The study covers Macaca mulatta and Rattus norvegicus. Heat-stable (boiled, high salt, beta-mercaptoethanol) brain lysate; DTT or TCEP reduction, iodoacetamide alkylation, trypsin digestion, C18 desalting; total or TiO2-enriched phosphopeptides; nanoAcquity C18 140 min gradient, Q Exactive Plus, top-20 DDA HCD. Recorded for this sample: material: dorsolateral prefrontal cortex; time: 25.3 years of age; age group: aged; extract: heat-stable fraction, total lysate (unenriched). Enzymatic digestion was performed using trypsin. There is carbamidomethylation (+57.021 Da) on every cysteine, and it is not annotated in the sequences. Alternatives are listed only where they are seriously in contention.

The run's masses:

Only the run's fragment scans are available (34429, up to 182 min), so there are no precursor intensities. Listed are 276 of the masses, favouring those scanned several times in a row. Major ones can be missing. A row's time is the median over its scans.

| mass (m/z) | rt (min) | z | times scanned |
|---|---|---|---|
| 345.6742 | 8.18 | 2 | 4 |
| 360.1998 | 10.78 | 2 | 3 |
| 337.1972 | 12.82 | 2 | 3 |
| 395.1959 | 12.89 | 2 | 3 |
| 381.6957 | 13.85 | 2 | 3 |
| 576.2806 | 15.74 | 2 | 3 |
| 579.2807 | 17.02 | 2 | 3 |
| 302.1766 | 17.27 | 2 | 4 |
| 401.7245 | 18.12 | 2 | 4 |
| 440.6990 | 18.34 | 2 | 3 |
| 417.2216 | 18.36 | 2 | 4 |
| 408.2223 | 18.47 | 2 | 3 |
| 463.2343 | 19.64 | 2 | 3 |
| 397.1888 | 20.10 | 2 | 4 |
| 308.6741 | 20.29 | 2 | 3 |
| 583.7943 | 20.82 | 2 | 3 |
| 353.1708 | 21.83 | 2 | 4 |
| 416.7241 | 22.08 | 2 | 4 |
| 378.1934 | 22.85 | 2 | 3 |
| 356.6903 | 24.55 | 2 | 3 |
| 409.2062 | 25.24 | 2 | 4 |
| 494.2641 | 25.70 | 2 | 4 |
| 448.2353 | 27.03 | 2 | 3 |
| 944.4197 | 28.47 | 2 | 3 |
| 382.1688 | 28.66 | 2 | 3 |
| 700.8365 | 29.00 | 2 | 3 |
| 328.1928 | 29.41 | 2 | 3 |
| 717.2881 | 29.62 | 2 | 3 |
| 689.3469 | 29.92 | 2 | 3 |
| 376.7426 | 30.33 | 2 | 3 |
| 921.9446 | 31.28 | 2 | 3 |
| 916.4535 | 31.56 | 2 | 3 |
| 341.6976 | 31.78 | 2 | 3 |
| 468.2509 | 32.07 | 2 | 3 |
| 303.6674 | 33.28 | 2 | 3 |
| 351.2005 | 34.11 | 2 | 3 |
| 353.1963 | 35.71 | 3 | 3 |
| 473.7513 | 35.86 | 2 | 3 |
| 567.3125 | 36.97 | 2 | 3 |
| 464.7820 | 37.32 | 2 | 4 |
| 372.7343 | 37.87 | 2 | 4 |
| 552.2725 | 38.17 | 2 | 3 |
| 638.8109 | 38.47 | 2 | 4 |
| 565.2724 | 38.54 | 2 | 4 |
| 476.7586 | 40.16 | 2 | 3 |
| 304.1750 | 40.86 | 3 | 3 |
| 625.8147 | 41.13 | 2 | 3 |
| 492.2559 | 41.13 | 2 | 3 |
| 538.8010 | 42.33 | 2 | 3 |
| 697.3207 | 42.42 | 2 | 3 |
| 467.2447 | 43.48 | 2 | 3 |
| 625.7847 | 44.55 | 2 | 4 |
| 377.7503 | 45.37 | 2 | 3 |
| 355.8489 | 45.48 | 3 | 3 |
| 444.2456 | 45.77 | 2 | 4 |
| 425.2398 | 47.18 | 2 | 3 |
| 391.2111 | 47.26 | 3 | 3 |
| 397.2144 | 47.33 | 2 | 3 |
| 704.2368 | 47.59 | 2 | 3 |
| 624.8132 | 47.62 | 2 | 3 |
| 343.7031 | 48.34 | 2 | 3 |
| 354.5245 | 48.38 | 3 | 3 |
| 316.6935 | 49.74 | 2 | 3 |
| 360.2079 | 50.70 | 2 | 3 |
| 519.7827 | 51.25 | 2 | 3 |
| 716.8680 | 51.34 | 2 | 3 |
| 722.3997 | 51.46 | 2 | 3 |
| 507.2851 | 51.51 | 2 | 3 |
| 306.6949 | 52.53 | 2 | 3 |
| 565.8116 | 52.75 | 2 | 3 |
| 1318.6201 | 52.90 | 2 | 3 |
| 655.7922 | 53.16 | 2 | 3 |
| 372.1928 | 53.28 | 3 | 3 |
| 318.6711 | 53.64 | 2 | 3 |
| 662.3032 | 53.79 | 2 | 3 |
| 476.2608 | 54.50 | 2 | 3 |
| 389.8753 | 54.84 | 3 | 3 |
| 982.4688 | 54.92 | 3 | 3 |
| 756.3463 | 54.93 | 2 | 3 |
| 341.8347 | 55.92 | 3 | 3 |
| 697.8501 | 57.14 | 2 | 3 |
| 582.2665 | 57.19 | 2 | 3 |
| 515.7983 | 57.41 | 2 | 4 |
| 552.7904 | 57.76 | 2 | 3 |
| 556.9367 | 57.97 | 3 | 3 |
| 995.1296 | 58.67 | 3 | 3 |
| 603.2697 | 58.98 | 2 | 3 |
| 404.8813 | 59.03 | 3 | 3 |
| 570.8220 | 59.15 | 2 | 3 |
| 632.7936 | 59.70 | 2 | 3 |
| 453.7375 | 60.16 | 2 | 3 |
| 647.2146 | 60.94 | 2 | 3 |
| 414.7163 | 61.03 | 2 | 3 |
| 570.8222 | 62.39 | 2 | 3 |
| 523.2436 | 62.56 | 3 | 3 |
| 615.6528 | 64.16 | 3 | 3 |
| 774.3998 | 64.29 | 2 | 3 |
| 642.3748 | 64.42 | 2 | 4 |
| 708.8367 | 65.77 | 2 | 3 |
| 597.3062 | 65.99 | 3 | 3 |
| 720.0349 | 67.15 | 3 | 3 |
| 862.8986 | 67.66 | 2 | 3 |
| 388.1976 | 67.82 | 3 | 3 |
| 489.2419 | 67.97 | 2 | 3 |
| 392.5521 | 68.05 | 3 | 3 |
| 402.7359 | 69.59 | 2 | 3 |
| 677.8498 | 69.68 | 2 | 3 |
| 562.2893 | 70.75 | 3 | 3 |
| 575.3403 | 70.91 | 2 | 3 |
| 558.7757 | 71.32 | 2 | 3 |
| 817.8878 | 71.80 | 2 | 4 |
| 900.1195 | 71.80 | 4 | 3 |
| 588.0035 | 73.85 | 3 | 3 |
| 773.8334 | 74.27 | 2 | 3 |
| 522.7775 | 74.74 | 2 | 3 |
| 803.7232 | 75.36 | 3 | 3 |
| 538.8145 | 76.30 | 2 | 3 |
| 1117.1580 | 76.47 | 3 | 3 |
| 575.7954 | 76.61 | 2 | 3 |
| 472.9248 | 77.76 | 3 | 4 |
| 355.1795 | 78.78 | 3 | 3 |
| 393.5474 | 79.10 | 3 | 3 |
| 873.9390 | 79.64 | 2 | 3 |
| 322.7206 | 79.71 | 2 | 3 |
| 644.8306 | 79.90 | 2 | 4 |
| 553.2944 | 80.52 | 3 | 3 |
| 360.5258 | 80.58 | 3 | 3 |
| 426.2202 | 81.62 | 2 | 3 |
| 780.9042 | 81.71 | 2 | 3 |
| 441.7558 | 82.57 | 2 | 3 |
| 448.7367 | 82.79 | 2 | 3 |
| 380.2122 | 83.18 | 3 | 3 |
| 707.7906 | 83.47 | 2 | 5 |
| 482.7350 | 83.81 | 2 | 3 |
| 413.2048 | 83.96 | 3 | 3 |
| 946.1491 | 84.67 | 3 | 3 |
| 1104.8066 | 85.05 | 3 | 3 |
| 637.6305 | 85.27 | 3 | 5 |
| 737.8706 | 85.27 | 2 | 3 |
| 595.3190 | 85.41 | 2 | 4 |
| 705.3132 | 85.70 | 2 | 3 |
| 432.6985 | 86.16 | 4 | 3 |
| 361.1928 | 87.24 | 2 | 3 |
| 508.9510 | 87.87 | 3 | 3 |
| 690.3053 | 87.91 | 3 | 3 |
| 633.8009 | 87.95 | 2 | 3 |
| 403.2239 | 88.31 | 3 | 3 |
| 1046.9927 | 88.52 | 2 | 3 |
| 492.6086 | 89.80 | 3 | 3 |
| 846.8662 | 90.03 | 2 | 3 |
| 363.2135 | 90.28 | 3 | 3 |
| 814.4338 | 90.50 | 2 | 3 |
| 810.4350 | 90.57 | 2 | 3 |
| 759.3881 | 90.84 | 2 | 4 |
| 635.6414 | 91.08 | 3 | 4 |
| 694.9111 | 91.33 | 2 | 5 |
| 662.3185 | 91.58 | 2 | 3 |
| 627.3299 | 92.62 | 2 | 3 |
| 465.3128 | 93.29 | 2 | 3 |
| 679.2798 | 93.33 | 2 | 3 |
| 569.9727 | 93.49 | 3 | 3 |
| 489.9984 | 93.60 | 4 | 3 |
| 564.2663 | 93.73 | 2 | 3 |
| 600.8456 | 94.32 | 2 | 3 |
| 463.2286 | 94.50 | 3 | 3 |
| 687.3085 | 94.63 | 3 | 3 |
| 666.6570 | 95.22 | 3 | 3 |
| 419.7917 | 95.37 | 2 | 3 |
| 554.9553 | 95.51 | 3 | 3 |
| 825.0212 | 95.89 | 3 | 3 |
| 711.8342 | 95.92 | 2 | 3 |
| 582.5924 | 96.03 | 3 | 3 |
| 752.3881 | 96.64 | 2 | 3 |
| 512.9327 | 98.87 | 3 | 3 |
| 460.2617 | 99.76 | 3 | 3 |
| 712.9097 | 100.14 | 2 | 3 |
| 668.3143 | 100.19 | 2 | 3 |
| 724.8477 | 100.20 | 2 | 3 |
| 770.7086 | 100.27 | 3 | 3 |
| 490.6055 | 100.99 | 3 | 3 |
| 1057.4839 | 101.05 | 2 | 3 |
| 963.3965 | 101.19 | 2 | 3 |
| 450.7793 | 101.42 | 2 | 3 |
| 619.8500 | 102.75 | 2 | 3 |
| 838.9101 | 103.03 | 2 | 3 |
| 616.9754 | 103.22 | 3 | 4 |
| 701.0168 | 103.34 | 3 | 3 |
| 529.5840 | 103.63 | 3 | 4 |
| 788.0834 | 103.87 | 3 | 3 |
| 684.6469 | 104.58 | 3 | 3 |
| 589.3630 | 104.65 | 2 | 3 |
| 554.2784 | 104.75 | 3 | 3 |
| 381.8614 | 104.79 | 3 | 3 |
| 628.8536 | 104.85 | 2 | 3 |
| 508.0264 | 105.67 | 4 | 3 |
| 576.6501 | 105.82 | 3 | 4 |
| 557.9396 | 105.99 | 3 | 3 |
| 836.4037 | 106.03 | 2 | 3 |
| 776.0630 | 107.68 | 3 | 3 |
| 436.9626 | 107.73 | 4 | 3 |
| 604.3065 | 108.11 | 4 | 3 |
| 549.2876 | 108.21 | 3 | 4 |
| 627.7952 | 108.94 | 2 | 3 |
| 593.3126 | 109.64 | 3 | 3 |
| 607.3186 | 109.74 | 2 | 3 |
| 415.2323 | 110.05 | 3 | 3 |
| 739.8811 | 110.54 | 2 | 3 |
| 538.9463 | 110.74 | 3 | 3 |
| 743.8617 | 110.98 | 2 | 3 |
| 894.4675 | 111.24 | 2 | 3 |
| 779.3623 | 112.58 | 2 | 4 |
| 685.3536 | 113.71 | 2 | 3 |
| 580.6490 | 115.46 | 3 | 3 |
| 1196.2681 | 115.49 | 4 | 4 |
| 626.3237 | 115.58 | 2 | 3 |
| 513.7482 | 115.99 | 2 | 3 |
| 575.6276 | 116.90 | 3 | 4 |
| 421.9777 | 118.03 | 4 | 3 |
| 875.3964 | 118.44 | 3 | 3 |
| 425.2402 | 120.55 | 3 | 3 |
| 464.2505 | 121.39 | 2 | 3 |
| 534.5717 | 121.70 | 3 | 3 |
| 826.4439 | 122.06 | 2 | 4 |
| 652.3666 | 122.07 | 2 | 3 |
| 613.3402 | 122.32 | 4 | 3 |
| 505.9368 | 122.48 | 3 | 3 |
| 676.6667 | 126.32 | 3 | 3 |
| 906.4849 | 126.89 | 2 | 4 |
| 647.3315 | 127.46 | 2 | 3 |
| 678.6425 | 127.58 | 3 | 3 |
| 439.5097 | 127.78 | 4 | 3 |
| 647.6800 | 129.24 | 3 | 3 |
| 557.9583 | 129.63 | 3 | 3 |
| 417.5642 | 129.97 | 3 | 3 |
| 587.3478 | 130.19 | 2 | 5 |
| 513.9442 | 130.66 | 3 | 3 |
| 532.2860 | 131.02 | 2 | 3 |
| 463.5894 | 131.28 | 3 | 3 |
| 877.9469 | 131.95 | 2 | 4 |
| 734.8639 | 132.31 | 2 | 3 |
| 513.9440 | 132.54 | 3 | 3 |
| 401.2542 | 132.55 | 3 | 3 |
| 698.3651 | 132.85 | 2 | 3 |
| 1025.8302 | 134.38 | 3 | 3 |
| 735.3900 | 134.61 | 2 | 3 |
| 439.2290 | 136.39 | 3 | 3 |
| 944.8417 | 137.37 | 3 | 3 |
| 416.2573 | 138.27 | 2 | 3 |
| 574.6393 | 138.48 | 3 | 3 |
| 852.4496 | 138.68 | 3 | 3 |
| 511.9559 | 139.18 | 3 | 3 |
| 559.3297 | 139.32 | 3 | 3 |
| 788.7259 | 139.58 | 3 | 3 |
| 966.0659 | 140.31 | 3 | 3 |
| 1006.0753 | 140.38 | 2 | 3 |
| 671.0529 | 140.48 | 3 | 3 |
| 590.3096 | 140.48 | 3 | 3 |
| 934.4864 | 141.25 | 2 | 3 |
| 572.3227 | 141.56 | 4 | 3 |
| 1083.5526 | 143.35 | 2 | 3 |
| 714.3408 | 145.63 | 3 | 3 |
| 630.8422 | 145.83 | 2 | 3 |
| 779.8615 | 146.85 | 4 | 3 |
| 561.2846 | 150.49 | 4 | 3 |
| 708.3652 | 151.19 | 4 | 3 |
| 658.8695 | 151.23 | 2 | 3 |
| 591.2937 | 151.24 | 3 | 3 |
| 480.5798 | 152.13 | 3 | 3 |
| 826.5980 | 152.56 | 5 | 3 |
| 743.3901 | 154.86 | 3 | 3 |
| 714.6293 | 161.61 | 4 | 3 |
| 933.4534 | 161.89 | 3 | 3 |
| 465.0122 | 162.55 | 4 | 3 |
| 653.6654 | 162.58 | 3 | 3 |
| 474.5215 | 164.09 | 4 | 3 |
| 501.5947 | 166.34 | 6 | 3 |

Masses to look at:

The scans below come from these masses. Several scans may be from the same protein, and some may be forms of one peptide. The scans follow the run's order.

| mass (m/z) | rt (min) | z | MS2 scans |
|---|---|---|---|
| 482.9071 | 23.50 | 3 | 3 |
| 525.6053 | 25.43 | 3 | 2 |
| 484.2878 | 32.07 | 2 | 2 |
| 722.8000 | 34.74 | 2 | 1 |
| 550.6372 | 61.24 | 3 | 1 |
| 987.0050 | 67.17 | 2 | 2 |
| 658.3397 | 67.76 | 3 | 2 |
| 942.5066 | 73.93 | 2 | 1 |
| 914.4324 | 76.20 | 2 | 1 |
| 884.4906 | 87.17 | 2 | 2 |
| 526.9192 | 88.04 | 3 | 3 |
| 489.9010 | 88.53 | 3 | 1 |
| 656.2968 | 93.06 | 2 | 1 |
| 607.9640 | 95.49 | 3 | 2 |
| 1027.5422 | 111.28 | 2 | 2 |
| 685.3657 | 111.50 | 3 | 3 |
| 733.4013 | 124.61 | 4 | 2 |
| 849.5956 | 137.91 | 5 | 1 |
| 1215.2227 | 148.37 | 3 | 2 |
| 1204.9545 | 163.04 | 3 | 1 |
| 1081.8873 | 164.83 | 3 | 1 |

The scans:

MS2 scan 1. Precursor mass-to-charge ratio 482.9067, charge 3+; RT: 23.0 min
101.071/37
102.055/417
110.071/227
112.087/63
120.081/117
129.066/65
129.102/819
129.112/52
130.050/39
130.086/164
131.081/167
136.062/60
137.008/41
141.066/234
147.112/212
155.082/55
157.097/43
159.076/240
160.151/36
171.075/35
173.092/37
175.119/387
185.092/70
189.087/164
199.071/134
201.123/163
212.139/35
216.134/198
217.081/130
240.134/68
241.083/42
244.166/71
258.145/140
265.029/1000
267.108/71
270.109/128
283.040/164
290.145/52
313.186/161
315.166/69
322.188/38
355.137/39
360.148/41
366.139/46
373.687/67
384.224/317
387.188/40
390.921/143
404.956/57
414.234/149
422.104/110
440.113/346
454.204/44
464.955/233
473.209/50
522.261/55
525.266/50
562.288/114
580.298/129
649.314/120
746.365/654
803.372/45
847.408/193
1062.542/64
Match: ASEPSKTPSSAQEK
Match confidence: firm, 99%
Other possibilities: none found
Protein: Bassoon presynaptic cytomatrix protein (BSN, F7G7A7)
What each peak is:
m/z 147.112: y(1)
m/z 562.288: y(5)
m/z 649.314: y(6)
m/z 746.365: y(7)
m/z 373.687: y(7) 2+
m/z 847.408: y(8)
m/z 1062.542: y(10)
m/z 580.298: y(11) 2+
m/z 159.076: b(2)
m/z 129.102: y(1)-H2O
m/z 130.086: y(1)-NH3
m/z 258.145: y(2)-H2O
m/z 387.188: y(3)-NH3
m/z 141.066: b(2)-H2O
m/z 270.109: b(3)-H2O
m/z 131.081: a(2)
m/z 313.186: internal PSK
m/z 414.234: internal PSKT
m/z 101.071: imm(Q)
m/z 102.055: imm(E)

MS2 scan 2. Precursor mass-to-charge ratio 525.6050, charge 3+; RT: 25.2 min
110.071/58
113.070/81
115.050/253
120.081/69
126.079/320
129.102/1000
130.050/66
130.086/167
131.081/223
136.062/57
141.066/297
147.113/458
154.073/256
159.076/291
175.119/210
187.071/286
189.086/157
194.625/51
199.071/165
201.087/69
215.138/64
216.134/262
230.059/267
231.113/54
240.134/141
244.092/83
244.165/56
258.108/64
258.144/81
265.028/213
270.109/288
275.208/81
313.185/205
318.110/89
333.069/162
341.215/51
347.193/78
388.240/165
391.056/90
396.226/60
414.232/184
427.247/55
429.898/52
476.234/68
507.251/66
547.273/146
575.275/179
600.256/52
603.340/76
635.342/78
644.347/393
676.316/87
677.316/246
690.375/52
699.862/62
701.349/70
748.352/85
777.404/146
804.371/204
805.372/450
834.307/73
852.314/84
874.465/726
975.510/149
Compared with scan 1, this peptide measures about 128.09 Da heavier. Shared peaks include that scan's b(2) and y(1). Moved by the same mass, divided by the ion's charge: that scan's y(5) to 690.375 (y(6) here), y(6) to 777.404 (y(7) here), y(7) to 874.465 (y(8) here), y(8) to 975.510 (y(9) here), y(11) 2+ to 644.347 (y(12) 2+ here).
Match: ASEPSKTPSSAQEKK
Match confidence: firm, 99%
Other possibilities: none found
Protein: Bassoon presynaptic cytomatrix protein (BSN, F7G7A7)
What each peak is:
m/z 147.113: y(1)
m/z 275.208: y(2)
m/z 603.340: y(5)
m/z 690.375: y(6)
m/z 777.404: y(7)
m/z 874.465: y(8)
m/z 975.510: y(9)
m/z 644.347: y(12) 2+
m/z 429.898: y(12) 3+
m/z 159.076: b(2)
m/z 701.349: b(7)
m/z 129.102: y(1)-H2O
m/z 130.086: y(1)-NH3
m/z 258.144: y(4)-NH3 2+
m/z 635.342: y(12)-H2O 2+
m/z 699.862: y(13)-H2O 2+
m/z 141.066: b(2)-H2O
m/z 270.109: b(3)-H2O
m/z 131.081: a(2)
m/z 313.185: internal PSK
m/z 414.232: internal PSKT
Likely co-fragmented peptide: GGEGAEAEAEK/2 at m/z 524.23, with b(2) 115.050, b(3) 244.092, y(3) 347.193, y(4) 476.234, y(5) 547.273, y(6) 676.316, y(8) 804.371

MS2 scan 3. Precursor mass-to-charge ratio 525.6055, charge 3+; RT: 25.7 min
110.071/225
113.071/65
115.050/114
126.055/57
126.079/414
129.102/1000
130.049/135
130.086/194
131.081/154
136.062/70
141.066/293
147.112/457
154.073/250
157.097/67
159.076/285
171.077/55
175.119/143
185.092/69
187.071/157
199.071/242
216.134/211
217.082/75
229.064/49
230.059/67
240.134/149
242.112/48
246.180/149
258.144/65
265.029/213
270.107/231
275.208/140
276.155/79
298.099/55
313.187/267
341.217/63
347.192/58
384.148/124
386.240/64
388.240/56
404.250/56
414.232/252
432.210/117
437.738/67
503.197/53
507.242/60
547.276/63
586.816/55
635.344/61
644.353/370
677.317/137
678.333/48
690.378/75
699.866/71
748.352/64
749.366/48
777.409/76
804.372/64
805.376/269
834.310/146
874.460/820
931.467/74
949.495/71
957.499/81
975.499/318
Same precursor as scan 2. The peaks in common include scan 2's b(2), y(1), y(2), y(6), y(7), y(8), y(9) and y(12) 2+.
Match: ASEPSKTPSSAQEKK
Match confidence: firm, 99%
Other possibilities: none found
Protein: Bassoon presynaptic cytomatrix protein (BSN, F7G7A7)
What each peak is:
m/z 147.112: y(1)
m/z 275.208: y(2)
m/z 404.250: y(3)
m/z 690.378: y(6)
m/z 777.409: y(7)
m/z 874.460: y(8)
m/z 437.738: y(8) 2+
m/z 975.499: y(9)
m/z 644.353: y(12) 2+
m/z 159.076: b(2)
m/z 129.102: y(1)-H2O
m/z 130.086: y(1)-NH3
m/z 386.240: y(3)-H2O
m/z 258.144: y(4)-NH3 2+
m/z 957.499: y(9)-H2O
m/z 586.816: y(11)-H2O 2+
m/z 635.344: y(12)-H2O 2+
m/z 699.866: y(13)-H2O 2+
m/z 141.066: b(2)-H2O
m/z 270.107: b(3)-H2O
m/z 131.081: a(2)
m/z 313.187: internal PSK
m/z 414.232: internal PSKT

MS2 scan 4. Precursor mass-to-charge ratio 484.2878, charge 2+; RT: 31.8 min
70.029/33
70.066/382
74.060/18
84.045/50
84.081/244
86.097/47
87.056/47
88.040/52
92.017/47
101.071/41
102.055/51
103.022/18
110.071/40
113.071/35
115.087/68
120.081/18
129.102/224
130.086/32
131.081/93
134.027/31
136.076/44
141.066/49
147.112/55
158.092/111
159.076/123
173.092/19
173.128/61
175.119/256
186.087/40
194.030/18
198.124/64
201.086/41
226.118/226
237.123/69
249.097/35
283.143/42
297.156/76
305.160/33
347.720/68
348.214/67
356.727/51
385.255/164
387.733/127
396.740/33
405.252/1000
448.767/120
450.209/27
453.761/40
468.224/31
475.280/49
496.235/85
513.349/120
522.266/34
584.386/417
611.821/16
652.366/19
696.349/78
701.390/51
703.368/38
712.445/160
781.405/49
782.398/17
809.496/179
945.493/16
Match: ASPQAKPLR
Match confidence: firm, 99%
Other possibilities: none found
Protein: Bassoon presynaptic cytomatrix protein (BSN, F7G7A7)
What each peak is:
m/z 175.119: y(1)
m/z 385.255: y(3)
m/z 513.349: y(4)
m/z 584.386: y(5)
m/z 712.445: y(6)
m/z 356.727: y(6) 2+
m/z 809.496: y(7)
m/z 405.252: y(7) 2+
m/z 448.767: y(8) 2+
m/z 159.076: b(2)
m/z 158.092: y(1)-NH3
m/z 348.214: y(6)-NH3 2+
m/z 396.740: y(7)-NH3 2+
m/z 141.066: b(2)-H2O
m/z 131.081: a(2)
m/z 475.280: parent-H2O 2+
m/z 198.124: internal PQ-CO
m/z 226.118: internal PQ
m/z 297.156: internal PQA
m/z 70.066: imm(P)
m/z 84.045: imm(Q-NH3)
m/z 84.081: imm(K-NH3)
m/z 86.097: imm(L/I)
m/z 101.071: imm(Q)

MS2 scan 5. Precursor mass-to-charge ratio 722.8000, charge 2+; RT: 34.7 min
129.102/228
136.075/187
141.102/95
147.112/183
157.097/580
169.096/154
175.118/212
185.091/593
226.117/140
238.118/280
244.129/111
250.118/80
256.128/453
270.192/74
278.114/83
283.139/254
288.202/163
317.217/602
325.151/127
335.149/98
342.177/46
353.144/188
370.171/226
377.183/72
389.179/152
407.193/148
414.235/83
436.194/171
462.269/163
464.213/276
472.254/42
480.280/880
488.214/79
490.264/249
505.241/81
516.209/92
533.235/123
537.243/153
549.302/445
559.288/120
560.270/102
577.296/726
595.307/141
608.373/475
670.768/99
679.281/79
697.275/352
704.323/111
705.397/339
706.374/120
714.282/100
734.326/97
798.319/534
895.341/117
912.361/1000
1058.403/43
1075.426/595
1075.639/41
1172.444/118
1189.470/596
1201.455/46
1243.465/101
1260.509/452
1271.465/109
Match: SPANYNTCTTCR
Match confidence: firm, 99%
Other possibilities: none found
Protein: Bassoon presynaptic cytomatrix protein (BSN, F7G7A7)
What each peak is:
m/z 175.118: y(1)
m/z 335.149: y(2)
m/z 436.194: y(3)
m/z 537.243: y(4)
m/z 697.275: y(5)
m/z 798.319: y(6)
m/z 912.361: y(7)
m/z 1075.426: y(8)
m/z 1189.470: y(9)
m/z 1260.509: y(10)
m/z 679.281: y(11) 2+
m/z 185.091: b(2)
m/z 256.128: b(3)
m/z 370.171: b(4)
m/z 533.235: b(5)
m/z 895.341: y(7)-NH3
m/z 1058.403: y(8)-NH3
m/z 1172.444: y(9)-NH3
m/z 670.768: y(11)-NH3 2+
m/z 238.118: b(3)-H2O
m/z 353.144: b(4)-NH3
m/z 516.209: b(5)-NH3
m/z 157.097: a(2)
m/z 342.177: a(4)
m/z 505.241: a(5)
m/z 714.282: parent-NH3 2+
m/z 141.102: internal PA-CO
m/z 169.096: internal PA
m/z 250.118: internal NY-CO
m/z 278.114: internal NY
m/z 283.139: internal PAN
m/z 136.075: imm(Y)

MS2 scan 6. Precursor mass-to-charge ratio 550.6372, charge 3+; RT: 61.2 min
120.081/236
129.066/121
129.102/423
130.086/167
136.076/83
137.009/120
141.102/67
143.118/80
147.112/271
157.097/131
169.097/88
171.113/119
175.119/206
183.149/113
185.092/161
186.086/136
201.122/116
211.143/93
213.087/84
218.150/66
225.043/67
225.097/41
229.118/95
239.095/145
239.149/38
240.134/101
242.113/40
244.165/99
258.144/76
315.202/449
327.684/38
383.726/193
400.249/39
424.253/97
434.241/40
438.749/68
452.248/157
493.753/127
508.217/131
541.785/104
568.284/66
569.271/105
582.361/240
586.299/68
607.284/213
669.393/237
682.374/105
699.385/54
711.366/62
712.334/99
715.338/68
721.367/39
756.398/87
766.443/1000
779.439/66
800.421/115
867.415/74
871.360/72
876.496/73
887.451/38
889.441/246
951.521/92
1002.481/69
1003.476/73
Match: QKGSQGLGQPSGPLPAK
Match confidence: firm, 99%
Other possibilities: none found
Protein: Bassoon presynaptic cytomatrix protein (BSN, F7G7A7)
What each peak is:
m/z 147.112: y(1)
m/z 218.150: y(2)
m/z 315.202: y(3)
m/z 582.361: y(6)
m/z 669.393: y(7)
m/z 766.443: y(8)
m/z 383.726: y(8) 2+
m/z 951.521: y(10)
m/z 586.299: b(6)
m/z 699.385: b(7)
m/z 756.398: b(8)
m/z 129.102: y(1)-H2O
m/z 130.086: y(1)-NH3
m/z 201.122: y(2)-NH3
m/z 876.496: y(9)-H2O
m/z 438.749: y(9)-H2O 2+
m/z 239.149: b(2)-H2O
m/z 240.134: b(2)-NH3
m/z 120.081: b(2)-H2O 2+
m/z 568.284: b(6)-H2O
m/z 569.271: b(6)-NH3
m/z 141.102: internal PA-CO
m/z 143.118: internal GL-CO
m/z 157.097: internal PS-CO
m/z 169.097: internal PA
m/z 171.113: internal GL
m/z 183.149: internal PL-CO
m/z 185.092: internal PS
m/z 186.086: internal QG
m/z 211.143: internal PL
m/z 242.113: internal PSG
m/z 452.248: internal PSGPL

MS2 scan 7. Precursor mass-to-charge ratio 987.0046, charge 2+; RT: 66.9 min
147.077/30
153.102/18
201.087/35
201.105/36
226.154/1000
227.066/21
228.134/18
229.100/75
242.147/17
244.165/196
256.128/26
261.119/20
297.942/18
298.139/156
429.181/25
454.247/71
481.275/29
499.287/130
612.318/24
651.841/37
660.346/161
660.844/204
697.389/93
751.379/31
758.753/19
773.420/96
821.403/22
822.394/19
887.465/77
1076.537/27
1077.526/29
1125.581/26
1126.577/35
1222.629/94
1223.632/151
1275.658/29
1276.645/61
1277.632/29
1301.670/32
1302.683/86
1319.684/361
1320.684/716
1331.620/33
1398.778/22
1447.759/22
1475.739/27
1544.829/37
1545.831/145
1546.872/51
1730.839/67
Match: AEPMPKPPPETTPTPGTPK
Match confidence: firm, 99%
Other possibilities: none found
Protein: Bassoon presynaptic cytomatrix protein (BSN, F7G7A7)
What each peak is:
m/z 244.165: y(2)
m/z 499.287: y(5)
m/z 697.389: y(7)
m/z 1125.581: y(11)
m/z 1222.629: y(12)
m/z 1319.684: y(13)
m/z 660.346: y(13) 2+
m/z 1544.829: y(15)
m/z 201.087: b(2)
m/z 298.139: b(3)
m/z 429.181: b(4)
m/z 751.379: b(7)
m/z 226.154: y(2)-H2O
m/z 481.275: y(5)-H2O
m/z 1301.670: y(13)-H2O
m/z 651.841: y(13)-NH3 2+
m/z 256.128: internal TPG
m/z 454.247: internal PMPK
m/z 660.844: y(13) 2+ 13C
m/z 1126.577: y(11) 13C

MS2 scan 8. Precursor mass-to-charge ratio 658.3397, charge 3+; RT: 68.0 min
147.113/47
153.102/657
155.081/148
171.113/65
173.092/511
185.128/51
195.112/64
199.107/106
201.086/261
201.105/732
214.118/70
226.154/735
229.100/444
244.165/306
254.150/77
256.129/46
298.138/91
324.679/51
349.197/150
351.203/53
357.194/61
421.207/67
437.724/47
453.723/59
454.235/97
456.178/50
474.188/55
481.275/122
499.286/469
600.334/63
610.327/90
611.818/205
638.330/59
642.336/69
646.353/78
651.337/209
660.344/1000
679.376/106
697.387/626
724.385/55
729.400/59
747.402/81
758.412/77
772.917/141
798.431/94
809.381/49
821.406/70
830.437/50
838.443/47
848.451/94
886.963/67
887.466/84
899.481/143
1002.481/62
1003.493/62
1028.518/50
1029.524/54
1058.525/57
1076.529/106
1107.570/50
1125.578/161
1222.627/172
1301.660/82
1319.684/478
The same neutral mass as scan 7, in a different charge state. Recurring here: that scan's b(3), y(2), y(5), y(7), y(11), y(12), y(13) and y(13) 2+.
Match: AEPMPKPPPETTPTPGTPK
Match confidence: firm, 99%
Other possibilities: none found
Protein: Bassoon presynaptic cytomatrix protein (BSN, F7G7A7)
What each peak is:
m/z 147.113: y(1)
m/z 244.165: y(2)
m/z 499.286: y(5)
m/z 600.334: y(6)
m/z 697.387: y(7)
m/z 349.197: y(7) 2+
m/z 798.431: y(8)
m/z 899.481: y(9)
m/z 1028.518: y(10)
m/z 1125.578: y(11)
m/z 1222.627: y(12)
m/z 611.818: y(12) 2+
m/z 1319.684: y(13)
m/z 660.344: y(13) 2+
m/z 724.385: y(14) 2+
m/z 772.917: y(15) 2+
m/z 838.443: y(16) 2+
m/z 886.963: y(17) 2+
m/z 201.086: b(2)
m/z 298.138: b(3)
m/z 226.154: y(2)-H2O
m/z 481.275: y(5)-H2O
m/z 679.376: y(7)-H2O
m/z 1107.570: y(11)-H2O
m/z 1301.660: y(13)-H2O
m/z 651.337: y(13)-H2O 2+
m/z 173.092: a(2)
m/z 155.081: internal PG
m/z 171.113: internal TP-CO
m/z 195.112: internal PP
m/z 199.107: internal TP
m/z 201.105: internal PM-CO
m/z 229.100: internal PM
m/z 256.129: internal TPG
m/z 357.194: internal MPK
m/z 421.207: internal PPPE
m/z 646.353: internal PKPPPE
m/z 887.466: y(17) 2+ 13C
m/z 1029.524: y(10) 13C

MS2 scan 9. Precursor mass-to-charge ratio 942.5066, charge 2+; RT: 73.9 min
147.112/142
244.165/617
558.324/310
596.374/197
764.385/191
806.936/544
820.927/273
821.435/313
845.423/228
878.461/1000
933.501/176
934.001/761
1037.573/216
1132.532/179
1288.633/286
Match: GGPRPRPEPSQEPAALPK
Match confidence: good, 90%
Other possibilities: none found
Protein: Bassoon presynaptic cytomatrix protein (BSN, F7G7A7)
What each peak is:
m/z 147.112: y(1)
m/z 244.165: y(2)
m/z 596.374: y(6)
m/z 1037.573: y(10)
m/z 1288.633: b(12)
m/z 764.385: b(15) 2+
m/z 820.927: b(16) 2+
m/z 933.501: parent-H2O 2+
m/z 934.001: parent-NH3 2+
m/z 821.435: b(16) 2+ 13C

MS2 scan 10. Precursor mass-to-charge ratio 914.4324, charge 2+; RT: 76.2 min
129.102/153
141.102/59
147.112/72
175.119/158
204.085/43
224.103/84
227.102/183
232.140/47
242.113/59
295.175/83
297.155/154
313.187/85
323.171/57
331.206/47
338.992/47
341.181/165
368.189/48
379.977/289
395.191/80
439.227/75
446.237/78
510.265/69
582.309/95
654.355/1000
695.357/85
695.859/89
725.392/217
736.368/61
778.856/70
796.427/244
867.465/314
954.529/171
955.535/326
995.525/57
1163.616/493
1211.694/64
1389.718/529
Match: ATS[+79.9663]VPEPAQAAAPPEVGR
Match confidence: tentative, 55%
Other possibilities: AT[+79.9663]SVPEPAQAAAPPEVGR (tentative, 45%)
The doubt is over which residue is modified.
Protein: Bassoon presynaptic cytomatrix protein (BSN, F7G7A7)
What each peak is, assuming the first:
m/z 175.119: y(1)
m/z 232.140: y(2)
m/z 331.206: y(3)
m/z 654.355: y(6)
m/z 725.392: y(7)
m/z 796.427: y(8)
m/z 867.465: y(9)
m/z 995.525: y(10)
m/z 1163.616: y(12)
m/z 582.309: y(12) 2+
m/z 1389.718: y(14)
m/z 695.357: y(14) 2+
m/z 736.368: y(15)-NH3 2+
m/z 242.113: b(3)-H3PO4
m/z 341.181: b(4)-H3PO4
m/z 227.102: internal PE
m/z 297.155: internal PAQ
m/z 368.189: internal PAQA
m/z 395.191: internal PEPA
m/z 439.227: internal PAQAA
m/z 510.265: internal PAQAAA
m/z 695.859: y(14) 2+ 13C

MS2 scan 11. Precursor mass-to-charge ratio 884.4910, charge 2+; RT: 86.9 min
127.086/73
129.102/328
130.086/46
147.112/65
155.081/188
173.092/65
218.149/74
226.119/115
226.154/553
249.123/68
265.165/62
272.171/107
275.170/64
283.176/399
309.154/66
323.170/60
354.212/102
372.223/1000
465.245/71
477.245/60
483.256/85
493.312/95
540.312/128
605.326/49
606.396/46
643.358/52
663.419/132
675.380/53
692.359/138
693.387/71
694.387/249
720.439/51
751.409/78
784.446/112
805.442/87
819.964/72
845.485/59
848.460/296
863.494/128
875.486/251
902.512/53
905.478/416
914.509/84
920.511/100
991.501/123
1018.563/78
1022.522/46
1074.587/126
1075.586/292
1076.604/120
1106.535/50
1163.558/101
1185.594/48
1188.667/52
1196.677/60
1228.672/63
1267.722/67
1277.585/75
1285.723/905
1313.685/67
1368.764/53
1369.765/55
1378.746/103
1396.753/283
Match: EAGPKPLGLGPGPGPAPGAK
Match confidence: firm, 99%
Other possibilities: none found
Protein: Bassoon presynaptic cytomatrix protein (BSN, F7G7A7)
What each peak is:
m/z 147.112: y(1)
m/z 218.149: y(2)
m/z 275.170: y(3)
m/z 372.223: y(4)
m/z 540.312: y(6)
m/z 694.387: y(8)
m/z 751.409: y(9)
m/z 848.460: y(10)
m/z 905.478: y(11)
m/z 1018.563: y(12)
m/z 1075.586: y(13)
m/z 1188.667: y(14)
m/z 1285.723: y(15)
m/z 643.358: y(15) 2+
m/z 784.446: y(18) 2+
m/z 819.964: y(19) 2+
m/z 483.256: b(5)
m/z 693.387: b(7)
m/z 863.494: b(9)
m/z 920.511: b(10)
m/z 1074.587: b(12)
m/z 1228.672: b(14)
m/z 1396.753: b(16)
m/z 129.102: y(1)-H2O
m/z 130.086: y(1)-NH3
m/z 354.212: y(4)-H2O
m/z 465.245: b(5)-H2O
m/z 675.380: b(7)-H2O
m/z 845.485: b(9)-H2O
m/z 902.512: b(10)-H2O
m/z 1378.746: b(16)-H2O
m/z 173.092: a(2)
m/z 1368.764: a(16)
m/z 875.486: parent-H2O 2+
m/z 127.086: internal GP-CO
m/z 155.081: internal GP
m/z 226.119: internal AGP
m/z 226.154: internal PK
m/z 283.176: internal GPK
m/z 309.154: internal GPGP
m/z 323.170: internal PGPA
m/z 477.245: internal PGPGPA
m/z 493.312: internal PKPLG
m/z 606.396: internal PKPLGL
m/z 1369.765: a(16) 13C

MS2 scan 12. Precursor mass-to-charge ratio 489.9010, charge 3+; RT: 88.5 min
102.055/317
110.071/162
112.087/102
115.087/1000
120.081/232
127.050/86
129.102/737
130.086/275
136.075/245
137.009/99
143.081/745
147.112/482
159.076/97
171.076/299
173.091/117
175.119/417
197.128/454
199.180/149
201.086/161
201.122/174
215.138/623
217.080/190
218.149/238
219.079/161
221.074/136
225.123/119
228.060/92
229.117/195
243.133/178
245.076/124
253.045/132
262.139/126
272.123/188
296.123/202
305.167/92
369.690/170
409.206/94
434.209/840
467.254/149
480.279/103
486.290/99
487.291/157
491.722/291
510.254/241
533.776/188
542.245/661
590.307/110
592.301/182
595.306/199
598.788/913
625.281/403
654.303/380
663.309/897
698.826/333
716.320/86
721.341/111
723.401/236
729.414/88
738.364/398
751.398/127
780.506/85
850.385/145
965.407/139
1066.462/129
Match: AAELTDEEFMRR
Match confidence: firm, 99%
Other possibilities: none found
Protein: Bassoon presynaptic cytomatrix protein (BSN, F7G7A7)
What each peak is:
m/z 175.119: y(1)
m/z 305.167: y(4) 2+
m/z 738.364: y(5)
m/z 369.690: y(5) 2+
m/z 434.209: y(6) 2+
m/z 491.722: y(7) 2+
m/z 542.245: y(8) 2+
m/z 598.788: y(9) 2+
m/z 663.309: y(10) 2+
m/z 698.826: y(11) 2+
m/z 143.081: b(2)
m/z 272.123: b(3)
m/z 592.301: y(4)-NH3
m/z 721.341: y(5)-NH3
m/z 850.385: y(6)-NH3
m/z 965.407: y(7)-NH3
m/z 1066.462: y(8)-NH3
m/z 654.303: y(10)-H2O 2+
m/z 115.087: a(2)
m/z 173.091: internal AE-CO
m/z 197.128: internal LT-H2O
m/z 201.086: internal AE
m/z 215.138: internal LT
m/z 217.080: internal TD
m/z 225.123: internal EL-H2O
m/z 243.133: internal EL
m/z 245.076: internal DE
m/z 102.055: imm(E)
m/z 112.087: imm(R-NH3)
m/z 120.081: imm(F)

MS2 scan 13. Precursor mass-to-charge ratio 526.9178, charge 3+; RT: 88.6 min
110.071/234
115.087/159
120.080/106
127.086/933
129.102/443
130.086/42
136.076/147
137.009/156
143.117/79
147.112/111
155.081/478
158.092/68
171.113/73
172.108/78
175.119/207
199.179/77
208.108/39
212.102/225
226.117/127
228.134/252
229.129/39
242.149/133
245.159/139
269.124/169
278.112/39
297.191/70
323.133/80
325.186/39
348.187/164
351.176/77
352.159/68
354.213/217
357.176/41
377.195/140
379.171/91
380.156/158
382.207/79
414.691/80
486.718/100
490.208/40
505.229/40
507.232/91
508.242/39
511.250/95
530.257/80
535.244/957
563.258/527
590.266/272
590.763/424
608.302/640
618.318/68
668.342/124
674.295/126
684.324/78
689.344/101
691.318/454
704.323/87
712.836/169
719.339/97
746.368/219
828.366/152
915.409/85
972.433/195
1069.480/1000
Match: GPGGLQPGSHQGEMAR
Match confidence: firm, 99%
Other possibilities: none found
Protein: Bassoon presynaptic cytomatrix protein (BSN, F7G7A7)
What each peak is:
m/z 175.119: y(1)
m/z 377.195: y(3)
m/z 563.258: y(5)
m/z 691.318: y(6)
m/z 414.691: y(7) 2+
m/z 915.409: y(8)
m/z 972.433: y(9)
m/z 486.718: y(9) 2+
m/z 1069.480: y(10)
m/z 535.244: y(10) 2+
m/z 684.324: y(13) 2+
m/z 712.836: y(14) 2+
m/z 155.081: b(2)
m/z 212.102: b(3)
m/z 269.124: b(4)
m/z 382.207: b(5)
m/z 158.092: y(1)-NH3
m/z 229.129: y(2)-NH3
m/z 674.295: y(6)-NH3
m/z 590.266: y(11)-H2O 2+
m/z 590.763: y(11)-NH3 2+
m/z 704.323: y(14)-NH3 2+
m/z 127.086: a(2)
m/z 354.213: a(5)
m/z 143.117: internal GL-CO
m/z 171.113: internal GL
m/z 226.117: internal QP
m/z 228.134: internal GGL
m/z 242.149: internal LQ
m/z 325.186: internal PGGL
m/z 379.171: internal PGSH
m/z 507.232: internal PGSHQ
m/z 110.071: imm(H)

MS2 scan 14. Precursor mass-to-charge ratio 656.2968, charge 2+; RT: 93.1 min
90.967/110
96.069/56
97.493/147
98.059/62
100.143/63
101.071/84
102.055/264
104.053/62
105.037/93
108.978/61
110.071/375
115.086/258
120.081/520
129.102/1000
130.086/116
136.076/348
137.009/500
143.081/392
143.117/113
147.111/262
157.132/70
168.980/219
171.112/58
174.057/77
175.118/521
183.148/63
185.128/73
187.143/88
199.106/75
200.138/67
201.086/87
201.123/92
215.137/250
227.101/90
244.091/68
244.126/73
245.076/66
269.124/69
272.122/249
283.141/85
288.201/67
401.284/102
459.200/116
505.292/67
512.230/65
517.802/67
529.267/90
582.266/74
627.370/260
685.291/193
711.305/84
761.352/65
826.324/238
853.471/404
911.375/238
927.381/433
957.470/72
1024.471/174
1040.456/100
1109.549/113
Compared with scan 12, this peptide measures about 156.10 Da lighter. The peaks in common include scan 12's b(2), b(3) and y(1). Shifted by that mass: that scan's y(5) to 582.266 (y(4) here).
Match: AAELTDEEFMR
Match confidence: firm, 99%
Other possibilities: none found
Protein: Bassoon presynaptic cytomatrix protein (BSN, F7G7A7)
What each peak is:
m/z 175.118: y(1)
m/z 582.266: y(4)
m/z 711.305: y(5)
m/z 826.324: y(6)
m/z 927.381: y(7)
m/z 1040.456: y(8)
m/z 143.081: b(2)
m/z 272.122: b(3)
m/z 512.230: y(8)-NH3 2+
m/z 115.086: a(2)
m/z 244.126: a(3)
m/z 102.055: imm(E)
m/z 104.053: imm(M)
m/z 120.081: imm(F)

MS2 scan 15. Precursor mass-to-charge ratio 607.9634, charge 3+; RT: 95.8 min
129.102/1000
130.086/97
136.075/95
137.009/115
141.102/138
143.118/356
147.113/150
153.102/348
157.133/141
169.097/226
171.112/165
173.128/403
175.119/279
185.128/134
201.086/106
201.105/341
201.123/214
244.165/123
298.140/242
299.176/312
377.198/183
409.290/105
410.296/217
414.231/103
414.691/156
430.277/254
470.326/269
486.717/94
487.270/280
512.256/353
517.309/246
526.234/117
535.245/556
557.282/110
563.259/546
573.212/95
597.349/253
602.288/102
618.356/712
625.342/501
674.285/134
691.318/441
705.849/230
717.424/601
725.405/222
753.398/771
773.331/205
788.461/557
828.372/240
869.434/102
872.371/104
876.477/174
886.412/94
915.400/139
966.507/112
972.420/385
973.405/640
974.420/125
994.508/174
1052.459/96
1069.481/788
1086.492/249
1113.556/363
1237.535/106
Against scan 13, the neutral mass is about 243.14 Da heavier. The peaks in common include that scan's y(5), y(6), y(7) 2+, y(8), y(9), y(9) 2+, y(10) and y(10) 2+. Shifted by that mass: scan 13's b(4) to 512.256 (b(6) here), b(5) to 625.342 (b(7) here).
Match: SRGPGGLQPGSHQGEMAR
Match confidence: firm, 99%
Other possibilities: none found
Protein: Bassoon presynaptic cytomatrix protein (BSN, F7G7A7)
What each peak is:
m/z 175.119: y(1)
m/z 377.198: y(3)
m/z 563.259: y(5)
m/z 691.318: y(6)
m/z 828.372: y(7)
m/z 414.691: y(7) 2+
m/z 915.400: y(8)
m/z 972.420: y(9)
m/z 486.717: y(9) 2+
m/z 1069.481: y(10)
m/z 535.245: y(10) 2+
m/z 512.256: b(6)
m/z 625.342: b(7)
m/z 753.398: b(8)
m/z 994.508: b(11)
m/z 674.285: y(6)-NH3
m/z 1052.459: y(10)-NH3
m/z 526.234: y(10)-H2O 2+
m/z 1113.556: b(12)-H2O
m/z 557.282: b(12)-H2O 2+
m/z 597.349: a(7)
m/z 725.405: a(8)
m/z 966.507: a(11)
m/z 602.288: parent-NH3 3+

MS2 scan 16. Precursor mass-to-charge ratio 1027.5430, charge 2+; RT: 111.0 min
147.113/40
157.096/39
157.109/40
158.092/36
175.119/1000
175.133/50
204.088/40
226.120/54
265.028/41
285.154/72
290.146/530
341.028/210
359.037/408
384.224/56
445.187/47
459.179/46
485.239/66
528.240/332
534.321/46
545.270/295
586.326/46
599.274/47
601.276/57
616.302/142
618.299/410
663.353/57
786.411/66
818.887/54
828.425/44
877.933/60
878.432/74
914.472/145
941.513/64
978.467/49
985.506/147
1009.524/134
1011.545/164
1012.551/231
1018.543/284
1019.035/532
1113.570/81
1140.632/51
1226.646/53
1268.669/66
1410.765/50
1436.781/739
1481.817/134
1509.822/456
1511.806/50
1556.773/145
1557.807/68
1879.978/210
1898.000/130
Match: VGSSMRPLLQAQGLAPSGER
Match confidence: firm, 99%
Other possibilities: none found
Protein: Bassoon presynaptic cytomatrix protein (BSN, F7G7A7)
What each peak is:
m/z 175.119: y(1)
m/z 545.270: y(5)
m/z 616.302: y(6)
m/z 786.411: y(8)
m/z 914.472: y(9)
m/z 985.506: y(10)
m/z 1113.570: y(11)
m/z 1226.646: y(12)
m/z 1436.781: y(14)
m/z 1898.000: y(18)
m/z 157.096: b(2)
m/z 618.299: b(6)
m/z 828.425: b(8)
m/z 941.513: b(9)
m/z 1140.632: b(11)
m/z 1268.669: b(12)
m/z 663.353: b(13) 2+
m/z 1509.822: b(15)
m/z 1879.978: b(19)
m/z 157.109: y(1)-H2O
m/z 158.092: y(1)-NH3
m/z 528.240: y(5)-NH3
m/z 599.274: y(6)-NH3
m/z 226.120: b(3)-H2O
m/z 601.276: b(6)-NH3
m/z 1481.817: a(15)
m/z 1018.543: parent-H2O 2+
m/z 1019.035: parent-NH3 2+

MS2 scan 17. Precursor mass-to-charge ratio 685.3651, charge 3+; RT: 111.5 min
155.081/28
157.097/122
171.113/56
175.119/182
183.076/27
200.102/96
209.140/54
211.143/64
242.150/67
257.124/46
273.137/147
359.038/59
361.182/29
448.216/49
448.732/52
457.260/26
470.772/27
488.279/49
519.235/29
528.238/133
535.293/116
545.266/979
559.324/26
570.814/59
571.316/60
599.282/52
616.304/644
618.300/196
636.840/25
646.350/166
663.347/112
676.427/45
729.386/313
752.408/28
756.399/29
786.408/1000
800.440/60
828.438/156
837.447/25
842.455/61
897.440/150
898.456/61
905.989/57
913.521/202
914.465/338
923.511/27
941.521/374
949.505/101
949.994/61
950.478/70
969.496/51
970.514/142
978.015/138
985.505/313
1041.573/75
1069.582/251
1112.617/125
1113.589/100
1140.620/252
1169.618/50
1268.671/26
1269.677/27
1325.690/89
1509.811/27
The same neutral mass as scan 16, in a different charge state and at about the same time. Recurring here: that scan's b(13) 2+, b(15), y(1), y(5), y(6), y(8), y(9) and y(10).
Match: VGSSMRPLLQAQGLAPSGER
Match confidence: firm, 99%
Other possibilities: none found
Protein: Bassoon presynaptic cytomatrix protein (BSN, F7G7A7)
What each peak is:
m/z 175.119: y(1)
m/z 361.182: y(3)
m/z 448.216: y(4)
m/z 545.266: y(5)
m/z 273.137: y(5) 2+
m/z 616.304: y(6)
m/z 729.386: y(7)
m/z 786.408: y(8)
m/z 914.465: y(9)
m/z 985.505: y(10)
m/z 905.989: y(17) 2+
m/z 949.505: y(18) 2+
m/z 978.015: y(19) 2+
m/z 157.097: b(2)
m/z 618.300: b(6)
m/z 828.438: b(8)
m/z 941.521: b(9)
m/z 1069.582: b(10)
m/z 535.293: b(10) 2+
m/z 1140.620: b(11)
m/z 570.814: b(11) 2+
m/z 1268.671: b(12)
m/z 1325.690: b(13)
m/z 663.347: b(13) 2+
m/z 1509.811: b(15)
m/z 528.238: y(5)-NH3
m/z 599.282: y(6)-NH3
m/z 897.440: y(9)-NH3
m/z 448.732: y(9)-H2O 2+
m/z 969.496: y(19)-NH3 2+
m/z 923.511: b(9)-H2O
m/z 800.440: a(8)
m/z 913.521: a(9)
m/z 1112.617: a(11)
m/z 171.113: internal GL
m/z 200.102: internal QA
m/z 211.143: internal PL
m/z 242.150: internal LQ
m/z 257.124: internal AQG
m/z 571.316: b(11) 2+ 13C
m/z 1269.677: b(12) 13C

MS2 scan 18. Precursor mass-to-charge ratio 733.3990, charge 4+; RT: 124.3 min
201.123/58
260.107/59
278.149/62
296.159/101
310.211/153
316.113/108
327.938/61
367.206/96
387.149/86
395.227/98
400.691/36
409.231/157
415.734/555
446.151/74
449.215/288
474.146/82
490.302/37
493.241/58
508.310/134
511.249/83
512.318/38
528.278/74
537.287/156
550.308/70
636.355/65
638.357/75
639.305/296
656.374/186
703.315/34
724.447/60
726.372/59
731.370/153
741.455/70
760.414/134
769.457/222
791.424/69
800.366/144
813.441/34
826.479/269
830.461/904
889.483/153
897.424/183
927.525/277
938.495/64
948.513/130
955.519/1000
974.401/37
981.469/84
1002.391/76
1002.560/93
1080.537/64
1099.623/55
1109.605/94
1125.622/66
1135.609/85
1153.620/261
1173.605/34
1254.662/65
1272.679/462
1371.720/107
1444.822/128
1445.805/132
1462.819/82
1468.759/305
Match: RLLEGSLGEPTPVLPPTSQQPPVGAPHR
Match confidence: firm, 99%
Other possibilities: none found
Protein: Bassoon presynaptic cytomatrix protein (BSN, F7G7A7)
What each peak is:
m/z 409.231: y(3)
m/z 537.287: y(5)
m/z 636.355: y(6)
m/z 367.206: y(7) 2+
m/z 830.461: y(8)
m/z 415.734: y(8) 2+
m/z 1173.605: y(11)
m/z 1371.720: y(13)
m/z 1468.759: y(14)
m/z 791.424: y(15) 2+
m/z 889.483: y(17) 2+
m/z 512.318: b(4)
m/z 656.374: b(6)
m/z 769.457: b(7)
m/z 826.479: b(8)
m/z 955.519: b(9)
m/z 1153.620: b(11)
m/z 1462.819: b(14)
m/z 813.441: y(8)-NH3
m/z 726.372: y(14)-NH3 2+
m/z 638.357: b(6)-H2O
m/z 938.495: b(9)-NH3
m/z 1135.609: b(11)-H2O
m/z 1444.822: b(14)-H2O
m/z 1445.805: b(14)-NH3
m/z 741.455: a(7)
m/z 927.525: a(9)
m/z 1125.622: a(11)
m/z 201.123: internal SL
m/z 278.149: internal PTP-H2O
m/z 296.159: internal PTP
m/z 310.211: internal PVL
m/z 395.227: internal PTPV
m/z 508.310: internal PTPVL
m/z 511.249: internal PPTSQ
m/z 639.305: internal PPTSQQ

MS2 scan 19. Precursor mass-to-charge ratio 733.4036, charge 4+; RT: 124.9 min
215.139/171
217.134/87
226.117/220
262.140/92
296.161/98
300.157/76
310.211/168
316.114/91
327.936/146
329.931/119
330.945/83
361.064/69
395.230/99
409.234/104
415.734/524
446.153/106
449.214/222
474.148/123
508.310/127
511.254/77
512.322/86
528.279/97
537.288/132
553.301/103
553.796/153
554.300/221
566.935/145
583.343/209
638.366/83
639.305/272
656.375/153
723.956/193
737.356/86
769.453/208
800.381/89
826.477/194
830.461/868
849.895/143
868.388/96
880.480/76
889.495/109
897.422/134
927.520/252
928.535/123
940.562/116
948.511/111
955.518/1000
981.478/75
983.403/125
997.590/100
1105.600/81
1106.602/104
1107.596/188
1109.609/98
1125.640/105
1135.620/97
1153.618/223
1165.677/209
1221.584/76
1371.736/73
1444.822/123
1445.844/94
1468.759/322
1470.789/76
Same precursor as scan 18. Shared peaks include that scan's b(9), b(11), y(3), y(5), y(8), y(8) 2+, y(14) and y(17) 2+.
Match: RLLEGSLGEPTPVLPPTSQQPPVGAPHR
Match confidence: good, 90%
Other possibilities: none found
Protein: Bassoon presynaptic cytomatrix protein (BSN, F7G7A7)
What each peak is:
m/z 409.234: y(3)
m/z 537.288: y(5)
m/z 830.461: y(8)
m/z 415.734: y(8) 2+
m/z 1468.759: y(14)
m/z 889.495: y(17) 2+
m/z 512.322: b(4)
m/z 656.375: b(6)
m/z 769.453: b(7)
m/z 826.477: b(8)
m/z 955.518: b(9)
m/z 1153.618: b(11)
m/z 880.480: y(17)-H2O 2+
m/z 638.366: b(6)-H2O
m/z 1135.620: b(11)-H2O
m/z 1444.822: b(14)-H2O
m/z 927.520: a(9)
m/z 226.117: internal QP
m/z 296.161: internal PTP
m/z 310.211: internal PVL
m/z 395.230: internal PTPV
m/z 508.310: internal PTPVL
m/z 639.305: internal PPTSQQ
Likely co-fragmented peptide: TPTPAGPTIMPLIR/2 at m/z 732.92, with b(3) 300.157, y(8) 940.562, y(9) 997.590, y(11) 1165.677

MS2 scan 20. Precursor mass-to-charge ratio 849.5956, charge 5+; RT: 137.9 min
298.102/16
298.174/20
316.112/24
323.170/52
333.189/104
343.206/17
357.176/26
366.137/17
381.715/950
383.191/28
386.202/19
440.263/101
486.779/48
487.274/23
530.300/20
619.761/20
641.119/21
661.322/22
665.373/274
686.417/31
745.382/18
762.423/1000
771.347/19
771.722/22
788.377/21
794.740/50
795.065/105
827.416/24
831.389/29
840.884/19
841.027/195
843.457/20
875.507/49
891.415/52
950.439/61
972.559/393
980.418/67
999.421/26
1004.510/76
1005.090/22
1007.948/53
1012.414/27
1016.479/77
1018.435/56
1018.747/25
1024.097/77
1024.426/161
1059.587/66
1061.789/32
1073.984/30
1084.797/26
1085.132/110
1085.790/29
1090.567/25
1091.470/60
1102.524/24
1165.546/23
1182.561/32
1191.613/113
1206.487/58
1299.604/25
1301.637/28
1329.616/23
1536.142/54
Match: EKQDTAESSDDFGSQLRHDYVEDSSEGGLSPLPPQPPAR picked at isotope +2
Match confidence: fair, 80%
Other possibilities: EKQDTAESSDDFGSQ[+0.9840]LRHDYVEDSSEGGLSPLPPQPPAR picked at isotope +1 (speculative, 5%)
A deamidated peptide is hard to tell from a heavier isotope of the unmodified one.
Protein: Bassoon presynaptic cytomatrix protein (BSN, F7G7A7)
What each peak is, assuming the first:
m/z 343.206: y(3)
m/z 440.263: y(4)
m/z 665.373: y(6)
m/z 333.189: y(6) 2+
m/z 762.423: y(7)
m/z 381.715: y(7) 2+
m/z 875.507: y(8)
m/z 972.559: y(9)
m/z 486.779: y(9) 2+
m/z 1059.587: y(10)
m/z 530.300: y(10) 2+
m/z 386.202: b(3)
m/z 1206.487: b(11)
m/z 1005.090: b(27) 3+
m/z 1024.097: b(28) 3+
m/z 1061.789: b(29) 3+
m/z 1165.546: y(22)-H2O 2+
m/z 1007.948: b(18)-NH3 2+
m/z 298.174: internal LSP
m/z 323.170: internal PPQ
m/z 357.176: internal EGGL
m/z 1024.426: b(28) 3+ 13C

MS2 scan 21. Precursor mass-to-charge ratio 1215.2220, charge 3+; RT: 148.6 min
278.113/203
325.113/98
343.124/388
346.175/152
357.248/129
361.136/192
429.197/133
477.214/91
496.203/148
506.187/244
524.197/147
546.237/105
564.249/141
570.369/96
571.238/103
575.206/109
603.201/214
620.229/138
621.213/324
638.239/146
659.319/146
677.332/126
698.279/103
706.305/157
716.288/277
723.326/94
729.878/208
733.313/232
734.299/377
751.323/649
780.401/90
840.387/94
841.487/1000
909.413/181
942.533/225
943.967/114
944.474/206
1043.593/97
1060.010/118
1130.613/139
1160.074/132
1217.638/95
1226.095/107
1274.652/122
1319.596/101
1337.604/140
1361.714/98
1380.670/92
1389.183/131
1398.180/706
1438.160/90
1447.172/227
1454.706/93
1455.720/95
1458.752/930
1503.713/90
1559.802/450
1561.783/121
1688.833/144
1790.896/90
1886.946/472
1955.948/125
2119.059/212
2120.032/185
Match: SGSEYNLPTFMSLYS[+79.9663]PTETPSGSSTTPSSGRPLK
Match confidence: good, 95%
Other possibilities: none found
Protein: Bassoon presynaptic cytomatrix protein (BSN, F7G7A7)
What each peak is:
m/z 357.248: y(3)
m/z 570.369: y(5)
m/z 841.487: y(8)
m/z 942.533: y(9)
m/z 1043.593: y(10)
m/z 1130.613: y(11)
m/z 1217.638: y(12)
m/z 1274.652: y(13)
m/z 1361.714: y(14)
m/z 1458.752: y(15)
m/z 729.878: y(15) 2+
m/z 1559.802: y(16)
m/z 780.401: y(16) 2+
m/z 1688.833: y(17)
m/z 1886.946: y(19)
m/z 943.967: y(19) 2+
m/z 1447.172: y(27) 2+
m/z 1503.713: y(28) 2+
m/z 361.136: b(4)
m/z 524.197: b(5)
m/z 638.239: b(6)
m/z 751.323: b(7)
m/z 1955.948: y(20)-H3PO4
m/z 1060.010: y(21)-H3PO4 2+
m/z 1160.074: y(23)-H3PO4 2+
m/z 1398.180: y(27)-H3PO4 2+
m/z 1438.160: y(27)-H2O 2+
m/z 1454.706: y(28)-H3PO4 2+
m/z 343.124: b(4)-H2O
m/z 506.187: b(5)-H2O
m/z 620.229: b(6)-H2O
m/z 621.213: b(6)-NH3
m/z 733.313: b(7)-H2O
m/z 734.299: b(7)-NH3
m/z 496.203: a(5)
m/z 723.326: a(7)
m/z 278.113: internal YN
m/z 346.175: internal PTF
m/z 429.197: internal PTET
m/z 477.214: internal PTFM
m/z 564.249: internal PTFMS
m/z 677.332: internal PTFMSL
m/z 944.474: y(19) 2+ 13C

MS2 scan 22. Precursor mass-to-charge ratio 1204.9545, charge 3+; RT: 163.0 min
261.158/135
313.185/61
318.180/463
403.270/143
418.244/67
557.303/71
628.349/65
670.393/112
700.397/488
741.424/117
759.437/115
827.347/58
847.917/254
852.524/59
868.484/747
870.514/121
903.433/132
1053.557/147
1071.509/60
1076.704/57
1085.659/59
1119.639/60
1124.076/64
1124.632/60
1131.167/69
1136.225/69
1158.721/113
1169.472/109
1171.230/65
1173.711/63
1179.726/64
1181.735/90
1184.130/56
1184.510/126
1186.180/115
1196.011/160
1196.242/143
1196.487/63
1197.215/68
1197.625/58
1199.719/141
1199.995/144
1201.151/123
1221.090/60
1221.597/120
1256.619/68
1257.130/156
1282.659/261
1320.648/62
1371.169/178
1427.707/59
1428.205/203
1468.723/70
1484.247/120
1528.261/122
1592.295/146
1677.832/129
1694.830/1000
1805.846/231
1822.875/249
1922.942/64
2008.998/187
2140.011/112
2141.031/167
Match: LFGLGASLLTQASTLMSVQPEADTQGQPAPSKGSPK
Match confidence: good, 90%
Other possibilities: none found
Protein: Bassoon presynaptic cytomatrix protein (BSN, F7G7A7)
What each peak is:
m/z 700.397: y(7)
m/z 868.484: y(9)
m/z 1053.557: y(11)
m/z 1282.659: y(13)
m/z 1468.723: y(15)
m/z 1694.830: y(17)
m/z 847.917: y(17) 2+
m/z 1822.875: y(18)
m/z 2008.998: y(20)
m/z 2140.011: y(21)
m/z 1221.090: y(24) 2+
m/z 1256.619: y(25) 2+
m/z 1320.648: y(26) 2+
m/z 1371.169: y(27) 2+
m/z 1427.707: y(28) 2+
m/z 1484.247: y(29) 2+
m/z 261.158: b(2)
m/z 318.180: b(3)
m/z 759.437: b(8)
m/z 313.185: y(3)-H2O
m/z 1805.846: y(18)-NH3
m/z 903.433: y(18)-NH3 2+
m/z 628.349: b(7)-H2O
m/z 741.424: b(8)-H2O
m/z 1221.597: y(24) 2+ 13C
m/z 1257.130: y(25) 2+ 13C
m/z 2141.031: y(21) 13C

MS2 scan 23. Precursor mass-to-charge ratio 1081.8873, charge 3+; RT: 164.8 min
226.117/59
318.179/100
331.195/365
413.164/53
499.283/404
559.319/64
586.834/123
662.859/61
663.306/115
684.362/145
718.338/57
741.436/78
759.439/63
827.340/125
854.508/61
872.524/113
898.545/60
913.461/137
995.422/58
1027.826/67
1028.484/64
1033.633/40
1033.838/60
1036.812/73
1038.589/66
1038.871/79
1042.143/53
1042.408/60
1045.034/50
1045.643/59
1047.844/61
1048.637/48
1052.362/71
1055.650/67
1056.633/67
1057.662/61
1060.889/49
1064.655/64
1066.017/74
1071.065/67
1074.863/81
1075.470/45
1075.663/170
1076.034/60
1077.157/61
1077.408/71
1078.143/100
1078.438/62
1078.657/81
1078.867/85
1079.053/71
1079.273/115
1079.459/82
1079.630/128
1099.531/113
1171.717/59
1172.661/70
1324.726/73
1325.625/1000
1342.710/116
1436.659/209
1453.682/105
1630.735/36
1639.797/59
Relative to scan 22, this peptide measures about 369.20 Da lighter. Recurring here: scan 22's b(3) and b(8). Shifted by that mass: that scan's y(7) to 331.195 (y(3) here), y(9) to 499.283 (y(5) here), y(11) to 684.362 (y(7) here), y(13) to 913.461 (y(9) here), y(15) to 1099.531 (y(11) here).
Match: LFGLGASLLTQASTLMSVQPEADTQGQPAPSK
Match confidence: good, 90%
Other possibilities: none found
Protein: Bassoon presynaptic cytomatrix protein (BSN, F7G7A7)
What each peak is:
m/z 331.195: y(3)
m/z 499.283: y(5)
m/z 684.362: y(7)
m/z 913.461: y(9)
m/z 1028.484: y(10)
m/z 1099.531: y(11)
m/z 1325.625: y(13)
m/z 1453.682: y(14)
m/z 1639.797: y(16)
m/z 318.179: b(3)
m/z 559.319: b(6)
m/z 759.439: b(8)
m/z 872.524: b(9)
m/z 1172.661: b(12)
m/z 1436.659: y(14)-NH3
m/z 718.338: y(14)-H2O 2+
m/z 854.508: b(9)-H2O
m/z 226.117: internal QP
m/z 413.164: internal PEAD

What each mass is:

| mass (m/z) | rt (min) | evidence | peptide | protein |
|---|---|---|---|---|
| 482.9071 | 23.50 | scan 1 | ASEPSKTPSSAQEK | BSN |
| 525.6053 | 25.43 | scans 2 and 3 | ASEPSKTPSSAQEKK | BSN |
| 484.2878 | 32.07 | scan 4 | ASPQAKPLR | BSN |
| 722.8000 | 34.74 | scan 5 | SPANYNTCTTCR | BSN |
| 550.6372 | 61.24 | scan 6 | QKGSQGLGQPSGPLPAK | BSN |
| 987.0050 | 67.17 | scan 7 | AEPMPKPPPETTPTPGTPK | BSN |
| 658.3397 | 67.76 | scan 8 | AEPMPKPPPETTPTPGTPK | BSN |
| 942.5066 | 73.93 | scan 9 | GGPRPRPEPSQEPAALPK | BSN |
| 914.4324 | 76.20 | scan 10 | ATS[+79.9663]VPEPAQAAAPPEVGR (site uncertain) | BSN |
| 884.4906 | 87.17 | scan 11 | EAGPKPLGLGPGPGPAPGAK | BSN |
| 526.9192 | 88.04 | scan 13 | GPGGLQPGSHQGEMAR | BSN |
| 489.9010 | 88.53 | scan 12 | AAELTDEEFMRR | BSN |
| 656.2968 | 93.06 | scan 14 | AAELTDEEFMR | BSN |
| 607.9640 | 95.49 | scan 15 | SRGPGGLQPGSHQGEMAR | BSN |
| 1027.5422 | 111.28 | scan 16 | VGSSMRPLLQAQGLAPSGER | BSN |
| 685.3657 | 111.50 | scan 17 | VGSSMRPLLQAQGLAPSGER | BSN |
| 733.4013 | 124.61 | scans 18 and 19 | RLLEGSLGEPTPVLPPTSQQPPVGAPHR | BSN |
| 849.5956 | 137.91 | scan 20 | EKQDTAESSDDFGSQLRHDYVEDSSEGGLSPLPPQPPAR picked at isotope +2 (uncertain) | BSN |
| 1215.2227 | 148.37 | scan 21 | SGSEYNLPTFMSLYS[+79.9663]PTETPSGSSTTPSSGRPLK | BSN |
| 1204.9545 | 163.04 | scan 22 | LFGLGASLLTQASTLMSVQPEADTQGQPAPSKGSPK | BSN |
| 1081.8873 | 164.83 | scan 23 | LFGLGASLLTQASTLMSVQPEADTQGQPAPSK | BSN |

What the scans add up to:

- Scans 1, 2, 3, 4, 5, 6, 7, 8, 9, 10, 11, 12, 13, 14, 15, 16, 17, 18, 19, 20, 21, 22 and 23: 19 peptides of Bassoon presynaptic cytomatrix protein (BSN, F7G7A7). These scans cover residues 45-80, 129-164, 173-192, 257-268, 298-325, 334-350, 365-388, 395-413, 506-525, 575-625, 657-674 and 929-962 of its 3722 residues.